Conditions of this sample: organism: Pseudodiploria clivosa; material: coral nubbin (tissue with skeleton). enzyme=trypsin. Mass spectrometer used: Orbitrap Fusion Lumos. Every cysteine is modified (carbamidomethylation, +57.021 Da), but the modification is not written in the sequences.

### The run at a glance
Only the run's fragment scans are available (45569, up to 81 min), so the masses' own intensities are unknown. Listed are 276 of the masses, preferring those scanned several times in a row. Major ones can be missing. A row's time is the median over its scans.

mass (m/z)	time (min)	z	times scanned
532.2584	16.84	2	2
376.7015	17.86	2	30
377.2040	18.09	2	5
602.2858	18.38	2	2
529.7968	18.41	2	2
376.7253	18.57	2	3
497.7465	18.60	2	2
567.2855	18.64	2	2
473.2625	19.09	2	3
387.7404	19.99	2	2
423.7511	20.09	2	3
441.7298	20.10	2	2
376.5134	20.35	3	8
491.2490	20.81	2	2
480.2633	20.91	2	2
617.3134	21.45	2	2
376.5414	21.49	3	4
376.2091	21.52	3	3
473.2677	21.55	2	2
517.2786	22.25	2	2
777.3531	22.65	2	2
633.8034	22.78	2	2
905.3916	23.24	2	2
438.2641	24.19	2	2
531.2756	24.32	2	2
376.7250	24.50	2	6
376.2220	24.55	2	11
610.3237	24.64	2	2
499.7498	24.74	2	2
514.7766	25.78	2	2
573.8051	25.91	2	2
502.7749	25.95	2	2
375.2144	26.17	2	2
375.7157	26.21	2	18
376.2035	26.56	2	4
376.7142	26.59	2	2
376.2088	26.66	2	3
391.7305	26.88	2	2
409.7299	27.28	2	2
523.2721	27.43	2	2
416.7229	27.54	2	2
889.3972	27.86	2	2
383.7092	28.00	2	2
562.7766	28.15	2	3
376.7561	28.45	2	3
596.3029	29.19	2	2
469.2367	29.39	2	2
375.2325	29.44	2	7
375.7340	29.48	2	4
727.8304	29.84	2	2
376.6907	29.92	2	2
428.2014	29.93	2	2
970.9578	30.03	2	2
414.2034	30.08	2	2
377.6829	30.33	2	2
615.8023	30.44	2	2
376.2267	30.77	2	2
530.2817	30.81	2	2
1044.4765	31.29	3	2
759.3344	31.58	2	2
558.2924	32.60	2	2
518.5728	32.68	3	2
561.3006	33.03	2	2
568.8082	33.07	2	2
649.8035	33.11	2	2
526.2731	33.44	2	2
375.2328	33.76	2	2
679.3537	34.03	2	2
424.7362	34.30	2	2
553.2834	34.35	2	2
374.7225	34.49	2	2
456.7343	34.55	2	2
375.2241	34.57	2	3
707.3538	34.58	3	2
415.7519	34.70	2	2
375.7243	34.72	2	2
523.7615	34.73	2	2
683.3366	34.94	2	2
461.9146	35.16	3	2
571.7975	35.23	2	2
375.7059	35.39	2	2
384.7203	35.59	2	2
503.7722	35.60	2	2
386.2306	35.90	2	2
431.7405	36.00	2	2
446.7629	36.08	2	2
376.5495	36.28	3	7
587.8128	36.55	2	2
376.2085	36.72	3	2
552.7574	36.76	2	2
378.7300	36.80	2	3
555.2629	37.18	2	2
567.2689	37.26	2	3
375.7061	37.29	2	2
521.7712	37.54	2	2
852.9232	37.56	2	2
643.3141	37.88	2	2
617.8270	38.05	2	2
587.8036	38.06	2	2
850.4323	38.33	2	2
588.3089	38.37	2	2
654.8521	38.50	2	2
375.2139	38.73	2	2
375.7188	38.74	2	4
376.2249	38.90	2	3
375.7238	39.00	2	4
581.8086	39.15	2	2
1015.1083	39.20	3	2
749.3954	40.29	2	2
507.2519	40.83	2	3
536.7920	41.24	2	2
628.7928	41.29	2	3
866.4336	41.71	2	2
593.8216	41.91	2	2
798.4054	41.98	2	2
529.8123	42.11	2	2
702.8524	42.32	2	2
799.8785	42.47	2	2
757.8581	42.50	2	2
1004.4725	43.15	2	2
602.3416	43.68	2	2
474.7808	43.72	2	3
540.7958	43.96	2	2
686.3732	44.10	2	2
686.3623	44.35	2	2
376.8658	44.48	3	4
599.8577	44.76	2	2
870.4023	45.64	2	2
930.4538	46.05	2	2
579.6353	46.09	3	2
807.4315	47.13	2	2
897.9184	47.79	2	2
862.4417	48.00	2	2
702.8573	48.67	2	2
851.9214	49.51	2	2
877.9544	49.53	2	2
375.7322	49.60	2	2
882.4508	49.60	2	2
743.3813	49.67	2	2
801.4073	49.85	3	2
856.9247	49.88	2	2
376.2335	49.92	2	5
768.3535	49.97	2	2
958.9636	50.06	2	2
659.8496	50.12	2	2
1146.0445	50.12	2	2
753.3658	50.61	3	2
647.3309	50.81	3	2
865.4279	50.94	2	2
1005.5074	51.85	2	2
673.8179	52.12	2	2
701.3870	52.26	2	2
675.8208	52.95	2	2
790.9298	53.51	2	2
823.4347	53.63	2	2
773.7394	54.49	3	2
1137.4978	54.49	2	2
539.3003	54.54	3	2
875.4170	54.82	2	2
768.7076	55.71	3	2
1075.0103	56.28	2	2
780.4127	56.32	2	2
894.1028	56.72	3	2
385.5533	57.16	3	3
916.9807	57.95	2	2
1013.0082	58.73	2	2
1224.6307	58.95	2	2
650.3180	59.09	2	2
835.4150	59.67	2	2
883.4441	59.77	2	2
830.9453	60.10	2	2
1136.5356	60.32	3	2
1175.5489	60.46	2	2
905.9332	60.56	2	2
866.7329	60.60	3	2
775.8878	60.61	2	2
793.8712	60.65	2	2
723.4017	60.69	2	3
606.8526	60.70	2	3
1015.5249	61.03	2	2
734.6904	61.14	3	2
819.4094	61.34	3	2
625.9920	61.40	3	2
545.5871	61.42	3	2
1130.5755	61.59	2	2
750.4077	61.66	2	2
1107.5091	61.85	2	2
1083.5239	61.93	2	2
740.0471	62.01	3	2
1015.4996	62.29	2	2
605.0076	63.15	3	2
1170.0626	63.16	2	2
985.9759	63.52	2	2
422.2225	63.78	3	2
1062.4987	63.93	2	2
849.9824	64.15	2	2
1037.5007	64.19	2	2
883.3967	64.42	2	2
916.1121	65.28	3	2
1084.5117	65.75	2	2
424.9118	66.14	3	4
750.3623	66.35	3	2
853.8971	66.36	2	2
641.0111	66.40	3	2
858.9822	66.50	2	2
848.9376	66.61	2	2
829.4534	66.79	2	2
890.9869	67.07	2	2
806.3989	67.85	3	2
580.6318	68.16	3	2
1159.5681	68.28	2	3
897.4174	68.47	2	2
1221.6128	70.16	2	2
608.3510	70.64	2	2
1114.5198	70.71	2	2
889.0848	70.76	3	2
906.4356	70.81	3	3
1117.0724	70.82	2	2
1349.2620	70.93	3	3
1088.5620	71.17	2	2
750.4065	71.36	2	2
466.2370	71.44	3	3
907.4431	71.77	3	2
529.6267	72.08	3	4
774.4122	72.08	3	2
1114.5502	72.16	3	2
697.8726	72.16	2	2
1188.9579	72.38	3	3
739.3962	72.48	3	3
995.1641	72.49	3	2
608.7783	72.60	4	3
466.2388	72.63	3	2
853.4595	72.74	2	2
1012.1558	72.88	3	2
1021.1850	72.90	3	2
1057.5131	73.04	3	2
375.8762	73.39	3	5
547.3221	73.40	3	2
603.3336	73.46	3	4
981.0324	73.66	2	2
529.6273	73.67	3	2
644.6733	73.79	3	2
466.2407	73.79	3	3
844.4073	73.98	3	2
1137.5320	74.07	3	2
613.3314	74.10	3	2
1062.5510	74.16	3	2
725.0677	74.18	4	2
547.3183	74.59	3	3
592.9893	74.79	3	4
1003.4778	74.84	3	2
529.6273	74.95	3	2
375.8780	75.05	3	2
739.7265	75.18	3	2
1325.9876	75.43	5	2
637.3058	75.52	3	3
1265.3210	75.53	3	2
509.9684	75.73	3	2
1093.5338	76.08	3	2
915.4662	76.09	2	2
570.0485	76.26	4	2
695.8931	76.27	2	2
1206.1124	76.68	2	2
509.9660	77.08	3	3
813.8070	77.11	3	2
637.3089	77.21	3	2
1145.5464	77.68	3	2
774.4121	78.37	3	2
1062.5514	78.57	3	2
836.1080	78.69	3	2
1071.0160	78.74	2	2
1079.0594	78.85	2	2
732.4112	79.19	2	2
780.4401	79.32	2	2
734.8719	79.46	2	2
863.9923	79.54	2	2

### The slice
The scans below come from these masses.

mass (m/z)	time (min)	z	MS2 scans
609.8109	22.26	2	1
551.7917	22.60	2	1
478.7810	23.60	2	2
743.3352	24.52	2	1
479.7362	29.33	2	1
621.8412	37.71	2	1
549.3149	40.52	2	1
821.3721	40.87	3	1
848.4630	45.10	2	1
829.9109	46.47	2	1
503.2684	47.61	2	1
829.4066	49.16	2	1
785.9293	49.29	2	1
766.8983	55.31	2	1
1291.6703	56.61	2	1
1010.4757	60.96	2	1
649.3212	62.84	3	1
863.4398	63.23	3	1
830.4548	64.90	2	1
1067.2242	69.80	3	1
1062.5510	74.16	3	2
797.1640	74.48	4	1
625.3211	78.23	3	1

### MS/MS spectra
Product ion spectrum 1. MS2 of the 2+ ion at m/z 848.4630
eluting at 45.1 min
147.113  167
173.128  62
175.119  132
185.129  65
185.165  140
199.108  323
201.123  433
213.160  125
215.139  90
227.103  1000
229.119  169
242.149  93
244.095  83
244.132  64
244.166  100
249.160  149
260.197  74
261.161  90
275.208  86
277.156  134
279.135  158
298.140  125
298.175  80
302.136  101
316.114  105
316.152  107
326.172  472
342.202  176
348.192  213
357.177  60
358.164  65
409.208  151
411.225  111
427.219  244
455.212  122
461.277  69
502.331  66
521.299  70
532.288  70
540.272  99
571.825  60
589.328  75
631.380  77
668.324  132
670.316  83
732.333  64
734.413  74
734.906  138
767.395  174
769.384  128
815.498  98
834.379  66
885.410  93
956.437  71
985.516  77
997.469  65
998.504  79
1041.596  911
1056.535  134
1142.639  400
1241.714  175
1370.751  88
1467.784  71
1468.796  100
Ions assigned: y1 at 147.113 | a2 at 201.123 | b2 at 229.119 | y2 at 275.208 | int. PEA at 298.140 | a3 at 298.175 | b3 at 326.172 | int. EQV at 357.177 | int. PEAL at 411.225 | a4 at 427.219 | b4 at 455.212 | y4 at 502.331 | y9^2 at 521.299 | y10^2 at 571.825 | y5 at 631.380 | int. PEALEQ at 668.324 | y13^2 at 734.413 | y7 at 815.498 | y9 at 1041.596 | y10 at 1142.639 | y11 at 1241.714 | y12 at 1370.751 | y13 at 1467.784 | y13+i at 1468.796
Hits:
* N[+0.9840]LPEVTPEALEQVKK, 95%

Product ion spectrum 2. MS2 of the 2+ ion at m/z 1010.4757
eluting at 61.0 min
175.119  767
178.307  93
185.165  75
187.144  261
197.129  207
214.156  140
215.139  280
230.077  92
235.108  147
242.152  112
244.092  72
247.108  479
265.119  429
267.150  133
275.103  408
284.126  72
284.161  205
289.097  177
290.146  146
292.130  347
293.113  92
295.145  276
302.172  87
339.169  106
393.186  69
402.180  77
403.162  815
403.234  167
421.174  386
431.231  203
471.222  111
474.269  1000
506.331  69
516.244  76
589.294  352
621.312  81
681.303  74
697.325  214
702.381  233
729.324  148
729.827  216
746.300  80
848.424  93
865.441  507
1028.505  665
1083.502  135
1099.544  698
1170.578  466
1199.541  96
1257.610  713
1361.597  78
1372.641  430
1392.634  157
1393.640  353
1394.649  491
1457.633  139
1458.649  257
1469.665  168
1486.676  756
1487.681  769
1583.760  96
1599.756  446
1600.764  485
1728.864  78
Ions assigned: y1 at 175.119 | int. QL-28 at 214.156 | int. ND at 230.077 | int. AY at 235.108 | int. QL at 242.152 | a2 at 265.119 | b2-18 at 275.103 | y2 at 290.146 | int. YQ at 292.130 | b2 at 293.113 | b3-18 at 403.162 | y3 at 403.234 | b3 at 421.174 | int. QLND at 471.222 | y4 at 474.269 | b4-18 at 516.244 | y5 at 589.294 | y6 at 702.381 | b6-17 at 746.300 | y7-17 at 848.424 | y7 at 865.441 | y8 at 1028.505 | y9 at 1099.544 | y10 at 1170.578 | y11 at 1257.610 | y12 at 1372.641 | y13-17 at 1469.665 | y13 at 1486.676 | y13+i at 1487.681 | y14 at 1599.756 | y14+i at 1600.764
Hits:
* EYQLNDSAAYYLN[+0.9840]ALDR, 99%

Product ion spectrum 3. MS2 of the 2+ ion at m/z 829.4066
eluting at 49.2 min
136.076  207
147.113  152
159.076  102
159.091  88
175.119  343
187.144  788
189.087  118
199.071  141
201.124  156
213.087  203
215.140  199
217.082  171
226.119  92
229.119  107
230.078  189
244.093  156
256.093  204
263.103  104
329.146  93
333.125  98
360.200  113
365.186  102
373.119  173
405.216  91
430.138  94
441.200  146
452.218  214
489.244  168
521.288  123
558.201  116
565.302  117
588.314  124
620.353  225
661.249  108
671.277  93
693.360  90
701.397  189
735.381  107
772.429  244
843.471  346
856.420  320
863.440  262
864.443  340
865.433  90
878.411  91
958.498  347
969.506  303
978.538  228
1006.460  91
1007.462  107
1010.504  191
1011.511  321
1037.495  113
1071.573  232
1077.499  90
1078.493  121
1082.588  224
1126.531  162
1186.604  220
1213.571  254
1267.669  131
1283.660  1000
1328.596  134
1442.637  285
Ions assigned: immonium Y at 136.076 | y1 at 147.113 | b2 at 244.093 | int. M[+15.9949]GQ at 333.125 | y3 at 365.186 | b3-18 at 373.119 | int. IYQ at 405.216 | b4-18 at 430.138 | y4 at 452.218 | b5-18 at 558.201 | y5 at 565.302 | b6-18 at 671.277 | y6 at 693.360 | y7 at 856.420 | y8 at 969.506 | y9 at 1082.588 | y11 at 1267.669
Hits:
* ENM[+15.9949]GQIIYQLSSMK, 90%

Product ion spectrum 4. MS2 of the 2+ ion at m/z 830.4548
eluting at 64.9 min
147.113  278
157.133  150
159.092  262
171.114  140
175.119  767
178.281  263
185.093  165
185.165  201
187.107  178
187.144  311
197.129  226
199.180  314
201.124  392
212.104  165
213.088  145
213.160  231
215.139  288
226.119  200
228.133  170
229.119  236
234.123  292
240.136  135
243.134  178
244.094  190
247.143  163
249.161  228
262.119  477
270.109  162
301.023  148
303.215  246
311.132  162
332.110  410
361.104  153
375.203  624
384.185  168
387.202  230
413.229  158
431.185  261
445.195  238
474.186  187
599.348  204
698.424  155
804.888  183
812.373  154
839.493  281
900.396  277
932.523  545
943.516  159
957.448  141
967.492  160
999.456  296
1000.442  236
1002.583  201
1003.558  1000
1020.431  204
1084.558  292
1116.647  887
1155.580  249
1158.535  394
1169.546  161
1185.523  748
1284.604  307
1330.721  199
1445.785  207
Ions assigned: y1 at 175.119 | a2 at 187.144 | b2-18 at 197.129 | b2 at 215.139 | int. TDD at 332.110 | y3 at 387.202 | b4 at 445.195 | y5 at 599.348 | y6 at 698.424 | y8 at 932.523 | y9 at 1003.558 | y10 at 1116.647 | y12 at 1330.721 | y13 at 1445.785
Hits:
* ITDDVIASFVVLPN[+0.9840]R, 99%

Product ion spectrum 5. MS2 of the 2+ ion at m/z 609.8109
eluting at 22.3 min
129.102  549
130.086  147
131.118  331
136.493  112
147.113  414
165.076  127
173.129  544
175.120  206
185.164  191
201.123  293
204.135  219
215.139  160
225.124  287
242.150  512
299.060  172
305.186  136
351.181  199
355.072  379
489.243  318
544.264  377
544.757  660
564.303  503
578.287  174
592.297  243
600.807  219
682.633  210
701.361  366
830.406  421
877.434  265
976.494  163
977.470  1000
Ions assigned: y1-18 at 129.102 | y1-17 at 130.086 | y1 at 147.113 | y2 at 204.135 | b2-17 at 225.124 | b2 at 242.150 | y3 at 305.186 | y7^2 at 351.181 | y9^2 at 489.243 | y10-18^2 at 544.264 | y10-17^2 at 544.757 | y6 at 564.303 | p-18^2 at 600.807 | y7 at 701.361 | y8 at 830.406 | y9 at 977.470
Hits:
* IQFEHGTTTGK, 99%

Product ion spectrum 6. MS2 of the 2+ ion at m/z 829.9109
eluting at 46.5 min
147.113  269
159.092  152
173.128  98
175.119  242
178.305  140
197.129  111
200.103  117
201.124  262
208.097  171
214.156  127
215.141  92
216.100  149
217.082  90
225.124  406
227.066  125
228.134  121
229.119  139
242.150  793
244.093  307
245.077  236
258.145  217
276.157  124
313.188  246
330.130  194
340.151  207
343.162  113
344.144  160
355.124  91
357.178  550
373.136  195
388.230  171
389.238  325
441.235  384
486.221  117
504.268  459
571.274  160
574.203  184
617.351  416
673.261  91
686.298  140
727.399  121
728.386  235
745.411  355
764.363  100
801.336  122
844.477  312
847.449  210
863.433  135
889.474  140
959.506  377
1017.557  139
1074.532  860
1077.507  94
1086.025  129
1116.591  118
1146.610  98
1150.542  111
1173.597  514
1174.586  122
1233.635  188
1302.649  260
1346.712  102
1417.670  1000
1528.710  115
Ions assigned: y1 at 147.113 | int. EV-28 at 201.124 | a2 at 214.156 | int. QD-28 at 216.100 | int. DE-28 at 217.082 | b2-17 at 225.124 | int. DE-18 at 227.066 | int. VQ at 228.134 | int. EV at 229.119 | b2 at 242.150 | int. QD at 244.093 | int. DE at 245.077 | y2-18 at 258.145 | y2 at 276.157 | int. VDD at 330.130 | b3-17 at 340.151 | int. DVQ at 343.162 | int. DEV at 344.144 | int. QDE-18 at 355.124 | b3 at 357.178 | int. QDE at 373.136 | y3 at 389.238 | b4 at 486.221 | y4 at 504.268 | y5 at 617.351 | y6-18 at 727.399 | y6-17 at 728.386 | y6 at 745.411 | y13-18^2 at 764.363 | y7 at 844.477 | y8 at 959.506 | y9 at 1074.532 | y10 at 1173.597 | y11 at 1302.649 | y12 at 1417.670 | y13-17 at 1528.710
Hits:
* LQDEVDDVQLN[+0.9840]LEK, 99%

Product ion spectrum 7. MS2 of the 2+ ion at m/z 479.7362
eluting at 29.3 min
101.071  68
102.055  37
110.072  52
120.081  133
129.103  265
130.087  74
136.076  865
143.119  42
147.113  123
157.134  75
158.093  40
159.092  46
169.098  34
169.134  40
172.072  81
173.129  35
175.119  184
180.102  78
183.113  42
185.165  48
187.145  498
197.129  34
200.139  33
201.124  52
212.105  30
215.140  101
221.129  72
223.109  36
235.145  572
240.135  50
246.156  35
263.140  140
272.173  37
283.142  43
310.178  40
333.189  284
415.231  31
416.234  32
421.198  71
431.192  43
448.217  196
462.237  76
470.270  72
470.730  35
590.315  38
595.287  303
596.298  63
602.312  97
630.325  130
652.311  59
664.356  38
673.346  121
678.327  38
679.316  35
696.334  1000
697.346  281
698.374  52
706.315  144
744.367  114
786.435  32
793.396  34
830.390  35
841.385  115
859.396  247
Ions assigned: immonium F at 120.081 | immonium Y at 136.076 | y1-17 at 158.093 | y1 at 175.119 | a2 at 235.145 | y2 at 246.156 | b2 at 263.140 | y3 at 333.189 | y7-18^2 at 421.198 | y4-17 at 431.192 | y4 at 448.217 | p-18^2 at 470.730 | y5 at 595.287 | y6-18 at 678.327 | y6 at 696.334 | y7-18 at 841.385 | y7 at 859.396
Hits:
* VYTFN[+0.9840]SAR, 99%

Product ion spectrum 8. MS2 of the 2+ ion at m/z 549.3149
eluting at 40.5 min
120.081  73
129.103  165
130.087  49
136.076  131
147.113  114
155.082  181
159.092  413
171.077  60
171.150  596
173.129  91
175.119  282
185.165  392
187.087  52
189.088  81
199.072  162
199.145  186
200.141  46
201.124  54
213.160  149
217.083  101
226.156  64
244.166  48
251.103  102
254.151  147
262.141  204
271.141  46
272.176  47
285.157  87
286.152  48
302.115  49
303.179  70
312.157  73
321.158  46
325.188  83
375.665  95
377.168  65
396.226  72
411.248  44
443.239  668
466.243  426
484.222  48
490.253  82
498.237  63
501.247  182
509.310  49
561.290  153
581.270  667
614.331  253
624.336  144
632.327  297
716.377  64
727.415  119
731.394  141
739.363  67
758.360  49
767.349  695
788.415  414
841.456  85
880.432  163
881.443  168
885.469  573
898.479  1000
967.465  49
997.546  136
Ions assigned: immonium Y at 136.076 | a2 at 171.150 | y1 at 175.119 | b2 at 199.145 | int. VGN at 271.141 | int. GNL at 285.157 | y2-17 at 321.158 | y3-17 at 484.222 | y3 at 501.247 | y4 at 614.331 | y5 at 727.415 | y6 at 841.456 | y7 at 898.479 | y8 at 997.546
Hits:
* VVGNLIYYR isolated at M+1, 99%

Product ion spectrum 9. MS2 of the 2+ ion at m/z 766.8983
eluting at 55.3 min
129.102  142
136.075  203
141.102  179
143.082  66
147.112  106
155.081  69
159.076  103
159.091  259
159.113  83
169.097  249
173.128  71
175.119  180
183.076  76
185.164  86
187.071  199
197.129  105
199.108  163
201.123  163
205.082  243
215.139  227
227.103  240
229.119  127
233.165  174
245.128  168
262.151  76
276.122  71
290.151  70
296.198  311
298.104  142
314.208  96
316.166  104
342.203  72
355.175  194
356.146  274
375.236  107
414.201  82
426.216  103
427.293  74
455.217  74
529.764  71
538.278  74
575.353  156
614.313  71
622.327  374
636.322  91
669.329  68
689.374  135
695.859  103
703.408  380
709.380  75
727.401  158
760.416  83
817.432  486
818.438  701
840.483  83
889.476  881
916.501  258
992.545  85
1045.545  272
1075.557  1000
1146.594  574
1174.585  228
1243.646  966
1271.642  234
Ions assigned: int. PA-28 at 141.102 | b2 at 143.082 | int. AD-28 at 159.076 | immonium W at 159.091 | int. PA at 169.097 | int. SI-28 at 173.128 | y1 at 175.119 | int. AD at 187.071 | int. SI at 201.123 | y2-17 at 245.128 | y2 at 262.151 | b3 at 290.151 | int. SIL-18 at 296.198 | int. SIL at 314.208 | int. AFP at 316.166 | int. PAW at 355.175 | y3 at 375.236 | int. PAWA at 426.216 | y9-17^2 at 529.764 | y9^2 at 538.278 | y5 at 575.353 | y11^2 at 622.327 | y12^2 at 695.859 | y6 at 703.408 | y7 at 818.438 | y8 at 889.476 | y9 at 1075.557 | y10 at 1146.594 | y11 at 1243.646 | b12 at 1271.642
Hits:
* AAFPAWADQSILSR, 99%

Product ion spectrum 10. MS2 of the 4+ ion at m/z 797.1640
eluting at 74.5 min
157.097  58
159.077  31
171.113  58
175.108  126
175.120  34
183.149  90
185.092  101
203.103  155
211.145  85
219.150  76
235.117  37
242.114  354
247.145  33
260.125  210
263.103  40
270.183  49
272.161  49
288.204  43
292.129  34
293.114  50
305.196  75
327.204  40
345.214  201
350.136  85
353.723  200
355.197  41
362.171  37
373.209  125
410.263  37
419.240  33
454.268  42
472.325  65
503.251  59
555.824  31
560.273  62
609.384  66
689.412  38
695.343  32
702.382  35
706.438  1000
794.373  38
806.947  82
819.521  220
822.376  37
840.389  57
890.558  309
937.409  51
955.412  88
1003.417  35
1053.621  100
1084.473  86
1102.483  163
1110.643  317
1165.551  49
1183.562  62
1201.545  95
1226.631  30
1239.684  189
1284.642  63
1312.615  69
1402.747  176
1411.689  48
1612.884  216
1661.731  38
Ions assigned: int. GV at 157.097 | int. TG at 159.077 | int. GI at 171.113 | a2 at 175.108 | y1 at 175.120 | int. PI-28 at 183.149 | b2-18 at 185.092 | b2 at 203.103 | int. PI at 211.145 | int. VF-28 at 219.150 | int. PH at 235.117 | b3-18 at 242.114 | int. VF at 247.145 | b3 at 260.125 | int. FD at 263.103 | int. GIV at 270.183 | int. TGI at 272.161 | y2 at 288.204 | int. GYA at 292.129 | int. YE at 293.114 | y5^2 at 305.196 | a4 at 345.214 | int. FDS at 350.136 | y6^2 at 353.723 | b4-18 at 355.197 | int. VFD at 362.171 | b4 at 373.209 | y7^2 at 410.263 | int. ALPH at 419.240 | b5-18 at 454.268 | y4 at 472.325 | int. PIYE at 503.251 | y10^2 at 555.824 | int. PIYEG at 560.273 | y5 at 609.384 | y6-17 at 689.412 | y6 at 706.438 | y14^2 at 806.947 | y7 at 819.521 | y8 at 890.558 | y9 at 1053.621 | y10 at 1110.643 | y23^2 at 1226.631 | y11 at 1239.684 | y12 at 1402.747 | y14 at 1612.884
Hits:
* TTGIVFDSGDGVSHTVPIYEGYALPHAIIR, 50%
* TTGIVFDSGDGVSHTVPIYEGYALPHAILR, 50%

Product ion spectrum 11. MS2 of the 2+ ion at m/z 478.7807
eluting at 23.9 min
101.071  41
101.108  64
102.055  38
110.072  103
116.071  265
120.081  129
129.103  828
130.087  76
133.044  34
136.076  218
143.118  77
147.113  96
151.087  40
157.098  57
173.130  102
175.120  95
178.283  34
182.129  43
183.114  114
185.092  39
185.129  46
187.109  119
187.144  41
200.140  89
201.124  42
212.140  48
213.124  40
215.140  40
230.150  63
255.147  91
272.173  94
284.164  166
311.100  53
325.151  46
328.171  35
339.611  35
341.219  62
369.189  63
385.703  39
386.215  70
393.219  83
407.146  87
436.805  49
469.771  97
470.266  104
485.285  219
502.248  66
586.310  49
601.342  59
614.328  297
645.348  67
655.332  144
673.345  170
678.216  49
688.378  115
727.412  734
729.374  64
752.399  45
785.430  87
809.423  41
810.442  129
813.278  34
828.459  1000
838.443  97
Ions assigned: a1 at 101.108 | immonium E at 102.055 | y1 at 175.120 | int. TL-28 at 187.144 | b2-18 at 212.140 | b2-17 at 213.124 | int. TL at 215.140 | b2 at 230.150 | y2-17 at 255.147 | y2 at 272.173 | y3-17 at 369.189 | y3 at 386.215 | p-18^2 at 469.771 | p-17^2 at 470.266 | y4 at 485.285 | y5 at 614.328 | y6 at 727.412 | y7-18 at 810.442 | y7 at 828.459
Hits:
* KTLEVNPR, 99%

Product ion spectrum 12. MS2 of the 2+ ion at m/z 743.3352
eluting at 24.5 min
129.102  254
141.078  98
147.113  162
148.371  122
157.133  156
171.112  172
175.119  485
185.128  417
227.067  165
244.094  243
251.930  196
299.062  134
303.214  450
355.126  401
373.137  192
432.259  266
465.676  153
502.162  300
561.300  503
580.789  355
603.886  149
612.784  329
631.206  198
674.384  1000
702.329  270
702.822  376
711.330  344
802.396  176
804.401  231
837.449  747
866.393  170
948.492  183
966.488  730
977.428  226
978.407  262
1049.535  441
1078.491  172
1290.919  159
Ions assigned: y1 at 175.119 | b2-18 at 227.067 | int. DQ at 244.094 | y2 at 303.214 | b3-18 at 355.126 | b3 at 373.137 | y3 at 432.259 | b4-18 at 502.162 | y4 at 561.300 | y9-17^2 at 612.784 | b5-18 at 631.206 | y5 at 674.384 | p-64^2 at 711.330 | y6 at 837.449 | y7-18 at 948.492 | y7 at 966.488 | y8-64 at 1049.535
Hits:
* EDQM[+15.9949]EYLEEKR, 99%

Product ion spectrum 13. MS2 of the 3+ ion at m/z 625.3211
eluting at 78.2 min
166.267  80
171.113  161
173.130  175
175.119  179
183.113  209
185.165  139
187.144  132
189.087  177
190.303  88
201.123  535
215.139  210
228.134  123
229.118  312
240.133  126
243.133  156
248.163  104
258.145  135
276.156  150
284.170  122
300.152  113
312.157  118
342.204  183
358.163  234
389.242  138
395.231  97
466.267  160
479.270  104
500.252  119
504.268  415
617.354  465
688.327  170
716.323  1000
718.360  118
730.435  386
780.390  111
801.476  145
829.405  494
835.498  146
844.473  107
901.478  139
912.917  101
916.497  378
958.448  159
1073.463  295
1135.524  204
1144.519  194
Ions assigned: int. LN[+0.9840]-28 at 201.123 | int. EL-28 at 215.139 | int. LN[+0.9840] at 229.118 | int. EL at 243.133 | y2-18 at 258.145 | y2 at 276.156 | int. LID at 342.204 | int. LED at 358.163 | y3 at 389.242 | b4 at 500.252 | y4 at 504.268 | y5 at 617.354 | a6 at 688.327 | b6 at 716.323 | y6 at 730.435 | y7 at 801.476 | b7 at 829.405 | y8 at 916.497 | b8 at 958.448 | b9 at 1073.463 | b10 at 1144.519
Hits:
* N[+0.9840]RLN[+0.9840]SELEDALIDLEK, 95%

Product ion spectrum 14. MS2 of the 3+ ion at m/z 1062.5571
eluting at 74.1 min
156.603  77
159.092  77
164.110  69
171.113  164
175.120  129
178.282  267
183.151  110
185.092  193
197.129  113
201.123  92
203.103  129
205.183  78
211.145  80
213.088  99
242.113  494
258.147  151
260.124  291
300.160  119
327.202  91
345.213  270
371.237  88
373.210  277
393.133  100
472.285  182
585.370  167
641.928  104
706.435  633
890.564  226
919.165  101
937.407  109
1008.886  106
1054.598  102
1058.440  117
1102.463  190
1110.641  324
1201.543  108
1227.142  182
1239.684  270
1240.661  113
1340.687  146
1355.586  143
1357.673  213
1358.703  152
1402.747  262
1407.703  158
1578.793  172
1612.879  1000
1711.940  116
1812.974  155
Ions assigned: int. GI at 171.113 | y1 at 175.120 | int. PI-28 at 183.151 | b2-18 at 185.092 | int. VP at 197.129 | int. TV at 201.123 | b2 at 203.103 | int. PI at 211.145 | b3-18 at 242.113 | b3 at 260.124 | y6-17^2 at 345.213 | b4 at 373.210 | b5 at 472.285 | y6 at 706.435 | y8 at 890.564 | y10 at 1110.641 | y11 at 1239.684 | b26^2 at 1357.673 | y12 at 1402.747 | y14 at 1612.879 | y15 at 1711.940 | y16 at 1812.974
Hits:
* TTGIVFDSGDGVSHTVPIYEGYALPHAIIR, 45%
* TTGIVFDSGDGVSHTVPIYEGYALPHAILR, 45%

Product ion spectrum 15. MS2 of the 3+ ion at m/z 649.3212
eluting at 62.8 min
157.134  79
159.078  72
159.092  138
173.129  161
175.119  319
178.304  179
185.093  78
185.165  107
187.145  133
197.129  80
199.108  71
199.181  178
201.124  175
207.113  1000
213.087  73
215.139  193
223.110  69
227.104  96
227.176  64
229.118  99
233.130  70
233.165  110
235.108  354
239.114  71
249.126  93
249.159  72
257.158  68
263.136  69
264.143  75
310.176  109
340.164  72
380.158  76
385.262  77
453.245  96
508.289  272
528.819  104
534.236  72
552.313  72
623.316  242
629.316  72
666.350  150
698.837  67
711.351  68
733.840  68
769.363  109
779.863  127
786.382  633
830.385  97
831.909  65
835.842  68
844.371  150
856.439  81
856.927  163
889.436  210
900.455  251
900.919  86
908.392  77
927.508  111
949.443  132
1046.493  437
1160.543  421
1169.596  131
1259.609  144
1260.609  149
Ions assigned: y1 at 175.119 | int. IT-28 at 187.145 | int. IT-18 at 197.129 | a2 at 207.113 | int. IT at 215.139 | b2 at 235.108 | int. TH at 239.114 | y2-17 at 257.158 | int. TTH at 340.164 | int. ITTH at 453.245 | y4 at 508.289 | y5 at 623.316 | y11^2 at 698.837 | y6 at 786.382 | b8 at 900.455 | y7 at 949.443 | y8 at 1046.493 | y9 at 1160.543 | y10 at 1259.609 | y10+i at 1260.609
Hits:
* SFITTHVNPYYDSFVR, 99%

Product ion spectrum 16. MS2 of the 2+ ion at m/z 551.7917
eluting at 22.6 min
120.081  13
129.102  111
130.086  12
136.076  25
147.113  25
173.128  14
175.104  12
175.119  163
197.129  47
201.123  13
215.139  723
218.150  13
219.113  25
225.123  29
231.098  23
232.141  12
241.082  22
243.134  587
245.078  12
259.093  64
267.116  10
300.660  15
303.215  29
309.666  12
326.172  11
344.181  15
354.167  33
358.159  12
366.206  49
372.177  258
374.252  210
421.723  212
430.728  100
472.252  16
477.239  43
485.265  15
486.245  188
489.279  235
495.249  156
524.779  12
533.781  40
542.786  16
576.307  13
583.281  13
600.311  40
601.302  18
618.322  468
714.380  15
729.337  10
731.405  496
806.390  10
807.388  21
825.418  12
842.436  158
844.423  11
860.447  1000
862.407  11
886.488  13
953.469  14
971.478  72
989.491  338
Ions assigned: y1 at 175.119 | a2 at 215.139 | b2-18 at 225.123 | int. EE-28 at 231.098 | int. EE-18 at 241.082 | b2 at 243.134 | int. ED at 245.078 | int. EE at 259.093 | y5-18^2 at 300.660 | y2 at 303.215 | y5^2 at 309.666 | a3 at 344.181 | b3-18 at 354.167 | int. LED at 358.159 | y6^2 at 366.206 | b3 at 372.177 | y3 at 374.252 | y7-18^2 at 421.723 | y7^2 at 430.728 | y4-17 at 472.252 | b4 at 485.265 | y8-18^2 at 486.245 | y4 at 489.279 | y8^2 at 495.249 | p-18^2 at 542.786 | y5-18 at 600.311 | y5 at 618.322 | y6-17 at 714.380 | b6 at 729.337 | y6 at 731.405 | y7-18 at 842.436 | y7 at 860.447 | y8-18 at 971.478 | y8 at 989.491
Hits:
* LEELEDAKR, 99%

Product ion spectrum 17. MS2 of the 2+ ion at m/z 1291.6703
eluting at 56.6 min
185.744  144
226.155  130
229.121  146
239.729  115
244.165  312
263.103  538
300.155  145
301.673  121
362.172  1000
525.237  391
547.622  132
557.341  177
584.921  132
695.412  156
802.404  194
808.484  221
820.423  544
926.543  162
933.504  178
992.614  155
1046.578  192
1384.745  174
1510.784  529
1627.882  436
Ions assigned: y2-18 at 226.155 | y2 at 244.165 | b2 at 263.103 | b3 at 362.172 | b4 at 525.237 | int. PKDQLL at 695.412 | y8-18 at 802.404 | y8 at 820.423 | y9 at 933.504 | y10 at 1046.578 | y13-18 at 1384.745 | y15 at 1627.882
Hits:
* DFVYVSQDPKDQLLLGPAYSTPK isolated at M+1, 90%

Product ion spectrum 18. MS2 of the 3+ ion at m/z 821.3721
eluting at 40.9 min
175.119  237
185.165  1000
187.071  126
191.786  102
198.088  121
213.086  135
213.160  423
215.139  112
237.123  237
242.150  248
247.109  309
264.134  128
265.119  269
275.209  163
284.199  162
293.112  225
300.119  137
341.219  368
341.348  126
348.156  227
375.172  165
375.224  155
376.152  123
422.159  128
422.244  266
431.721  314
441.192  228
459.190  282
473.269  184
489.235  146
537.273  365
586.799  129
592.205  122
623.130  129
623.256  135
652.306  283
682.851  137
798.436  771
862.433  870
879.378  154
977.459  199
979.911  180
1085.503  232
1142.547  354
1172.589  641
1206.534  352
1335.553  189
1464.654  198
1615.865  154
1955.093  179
Ions assigned: a2 at 185.165 | int. EG at 187.071 | int. DP at 213.086 | b2 at 213.160 | int. YT-28 at 237.123 | int. LQ at 242.150 | int. YT-18 at 247.109 | int. YT at 265.119 | y2 at 275.209 | int. YE at 293.112 | b3 at 341.219 | int. YEE at 422.159 | y3 at 422.244 | y7^2 at 431.721 | y4-64 at 473.269 | y8^2 at 489.235 | y4 at 537.273 | y5 at 652.306 | y7-64 at 798.436 | y7 at 862.433 | y8 at 977.459 | y17^2 at 979.911 | y11 at 1206.534
Hits:
* VLQYTTYEEEGGDDPLN[+0.9840]DM[+15.9949]KK, 99%

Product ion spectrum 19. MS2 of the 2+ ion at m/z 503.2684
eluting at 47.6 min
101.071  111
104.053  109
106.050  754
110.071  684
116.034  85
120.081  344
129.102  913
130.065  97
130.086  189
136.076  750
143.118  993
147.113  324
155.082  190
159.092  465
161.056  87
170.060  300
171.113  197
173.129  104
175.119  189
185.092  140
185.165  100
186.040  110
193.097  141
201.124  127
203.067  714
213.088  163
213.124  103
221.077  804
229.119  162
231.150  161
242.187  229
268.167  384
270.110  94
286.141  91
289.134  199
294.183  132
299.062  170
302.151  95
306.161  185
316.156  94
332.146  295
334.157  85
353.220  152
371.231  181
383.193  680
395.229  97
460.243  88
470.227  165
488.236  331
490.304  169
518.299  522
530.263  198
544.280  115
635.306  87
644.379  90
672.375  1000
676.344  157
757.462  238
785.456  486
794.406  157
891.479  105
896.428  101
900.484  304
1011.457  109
Ions assigned: -
Hits: unknown

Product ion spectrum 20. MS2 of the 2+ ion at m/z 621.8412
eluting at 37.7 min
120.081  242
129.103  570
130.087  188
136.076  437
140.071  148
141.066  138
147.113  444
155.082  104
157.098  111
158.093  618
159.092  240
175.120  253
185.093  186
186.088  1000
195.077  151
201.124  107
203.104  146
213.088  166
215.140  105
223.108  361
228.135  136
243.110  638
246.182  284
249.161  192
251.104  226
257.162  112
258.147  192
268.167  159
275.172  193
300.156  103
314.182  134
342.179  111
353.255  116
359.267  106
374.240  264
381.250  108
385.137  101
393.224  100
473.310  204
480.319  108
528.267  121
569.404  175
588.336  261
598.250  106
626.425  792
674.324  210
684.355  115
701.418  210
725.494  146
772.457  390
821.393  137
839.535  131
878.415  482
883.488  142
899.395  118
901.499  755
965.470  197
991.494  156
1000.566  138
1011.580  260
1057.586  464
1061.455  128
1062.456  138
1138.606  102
Ions assigned: y1-18 at 129.103 | y1-17 at 130.087 | y1 at 147.113 | a2 at 203.104 | b2-18 at 213.088 | y3 at 359.267 | b4-18 at 385.137 | y5 at 569.404 | b6-18 at 598.250 | y6 at 626.425 | y7 at 725.494 | y8 at 839.535 | y10 at 1011.580
Hits:
* ETGDNVGPLVLK isolated at M+1, 98%

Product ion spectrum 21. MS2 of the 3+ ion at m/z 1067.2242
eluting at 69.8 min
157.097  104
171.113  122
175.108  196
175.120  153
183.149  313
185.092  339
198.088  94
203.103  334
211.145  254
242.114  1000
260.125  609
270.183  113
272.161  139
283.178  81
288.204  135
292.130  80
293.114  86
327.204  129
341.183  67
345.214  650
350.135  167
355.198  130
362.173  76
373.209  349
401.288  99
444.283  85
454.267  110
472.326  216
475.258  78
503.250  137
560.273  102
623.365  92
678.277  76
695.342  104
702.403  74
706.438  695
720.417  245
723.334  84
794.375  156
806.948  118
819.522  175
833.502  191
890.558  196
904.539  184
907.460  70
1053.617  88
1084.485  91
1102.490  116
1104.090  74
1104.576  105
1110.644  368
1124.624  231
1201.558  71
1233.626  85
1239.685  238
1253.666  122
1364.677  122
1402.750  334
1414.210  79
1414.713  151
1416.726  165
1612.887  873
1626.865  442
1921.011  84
Ions assigned: -
Hits: unassigned

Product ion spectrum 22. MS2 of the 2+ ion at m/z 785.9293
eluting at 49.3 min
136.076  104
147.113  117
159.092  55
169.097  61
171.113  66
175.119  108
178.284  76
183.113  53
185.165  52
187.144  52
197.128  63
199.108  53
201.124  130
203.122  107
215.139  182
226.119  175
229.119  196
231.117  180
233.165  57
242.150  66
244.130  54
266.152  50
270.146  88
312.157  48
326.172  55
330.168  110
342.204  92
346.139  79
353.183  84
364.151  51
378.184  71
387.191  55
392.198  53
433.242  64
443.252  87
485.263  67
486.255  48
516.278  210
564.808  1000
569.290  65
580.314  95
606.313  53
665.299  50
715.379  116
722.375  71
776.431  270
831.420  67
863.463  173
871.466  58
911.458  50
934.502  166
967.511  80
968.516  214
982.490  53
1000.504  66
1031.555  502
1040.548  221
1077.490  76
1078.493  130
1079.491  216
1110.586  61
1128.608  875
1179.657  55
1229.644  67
Ions assigned: y1 at 147.113 | int. PA at 169.097 | int. TP-28 at 171.113 | int. IT-28 at 187.144 | int. PV at 197.128 | int. TP at 199.108 | a2 at 201.124 | int. IT at 215.139 | b2 at 229.119 | int. PPA at 266.152 | int. N[+0.9840]IT-18 at 312.157 | int. N[+0.9840]IT at 330.168 | b3 at 342.204 | int. PPAS at 353.183 | y5 at 433.242 | b4 at 443.252 | y11^2 at 516.278 | y12^2 at 564.808 | y6 at 580.314 | y8 at 776.431 | y9 at 863.463 | y10 at 934.502 | y11 at 1031.555 | y12 at 1128.608
Hits:
* LN[+0.9840]ITPPASPVFGASAK, 98%

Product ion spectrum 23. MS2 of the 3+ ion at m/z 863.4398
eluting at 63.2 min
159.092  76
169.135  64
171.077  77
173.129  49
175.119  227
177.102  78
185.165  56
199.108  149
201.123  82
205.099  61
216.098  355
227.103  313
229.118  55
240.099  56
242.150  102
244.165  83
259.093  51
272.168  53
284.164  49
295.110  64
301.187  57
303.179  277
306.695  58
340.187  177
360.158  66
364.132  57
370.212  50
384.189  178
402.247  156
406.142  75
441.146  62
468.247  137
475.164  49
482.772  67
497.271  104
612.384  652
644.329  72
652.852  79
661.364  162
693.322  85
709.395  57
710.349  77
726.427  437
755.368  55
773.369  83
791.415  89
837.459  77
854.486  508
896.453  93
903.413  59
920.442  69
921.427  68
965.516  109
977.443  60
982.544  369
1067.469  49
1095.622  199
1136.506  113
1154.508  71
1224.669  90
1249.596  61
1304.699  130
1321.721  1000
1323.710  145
Ions assigned: -
Hits: no peptide assigned

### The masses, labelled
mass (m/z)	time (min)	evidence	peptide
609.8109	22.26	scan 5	IQFEHGTTTGK
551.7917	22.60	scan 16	LEELEDAKR
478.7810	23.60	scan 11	KTLEVNPR
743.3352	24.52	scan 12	EDQM[+15.9949]EYLEEKR
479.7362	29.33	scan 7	VYTFN[+0.9840]SAR
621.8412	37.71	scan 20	ETGDNVGPLVLK isolated at M+1
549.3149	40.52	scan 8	VVGNLIYYR isolated at M+1
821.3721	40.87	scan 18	VLQYTTYEEEGGDDPLN[+0.9840]DM[+15.9949]KK
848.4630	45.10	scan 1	N[+0.9840]LPEVTPEALEQVKK
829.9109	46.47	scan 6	LQDEVDDVQLN[+0.9840]LEK
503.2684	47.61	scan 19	unlabelled
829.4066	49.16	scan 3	ENM[+15.9949]GQIIYQLSSMK
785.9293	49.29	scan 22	LN[+0.9840]ITPPASPVFGASAK
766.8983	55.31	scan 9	AAFPAWADQSILSR
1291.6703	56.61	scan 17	DFVYVSQDPKDQLLLGPAYSTPK isolated at M+1
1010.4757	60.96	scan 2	EYQLNDSAAYYLN[+0.9840]ALDR
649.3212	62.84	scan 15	SFITTHVNPYYDSFVR
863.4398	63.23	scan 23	unlabelled
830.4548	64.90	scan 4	ITDDVIASFVVLPN[+0.9840]R
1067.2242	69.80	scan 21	unlabelled
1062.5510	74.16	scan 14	TTGIVFDSGDGVSHTVPIYEGYALPHAIIR (I or L uncertain)
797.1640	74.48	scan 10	TTGIVFDSGDGVSHTVPIYEGYALPHAIIR (I or L uncertain)
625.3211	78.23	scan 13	N[+0.9840]RLN[+0.9840]SELEDALIDLEK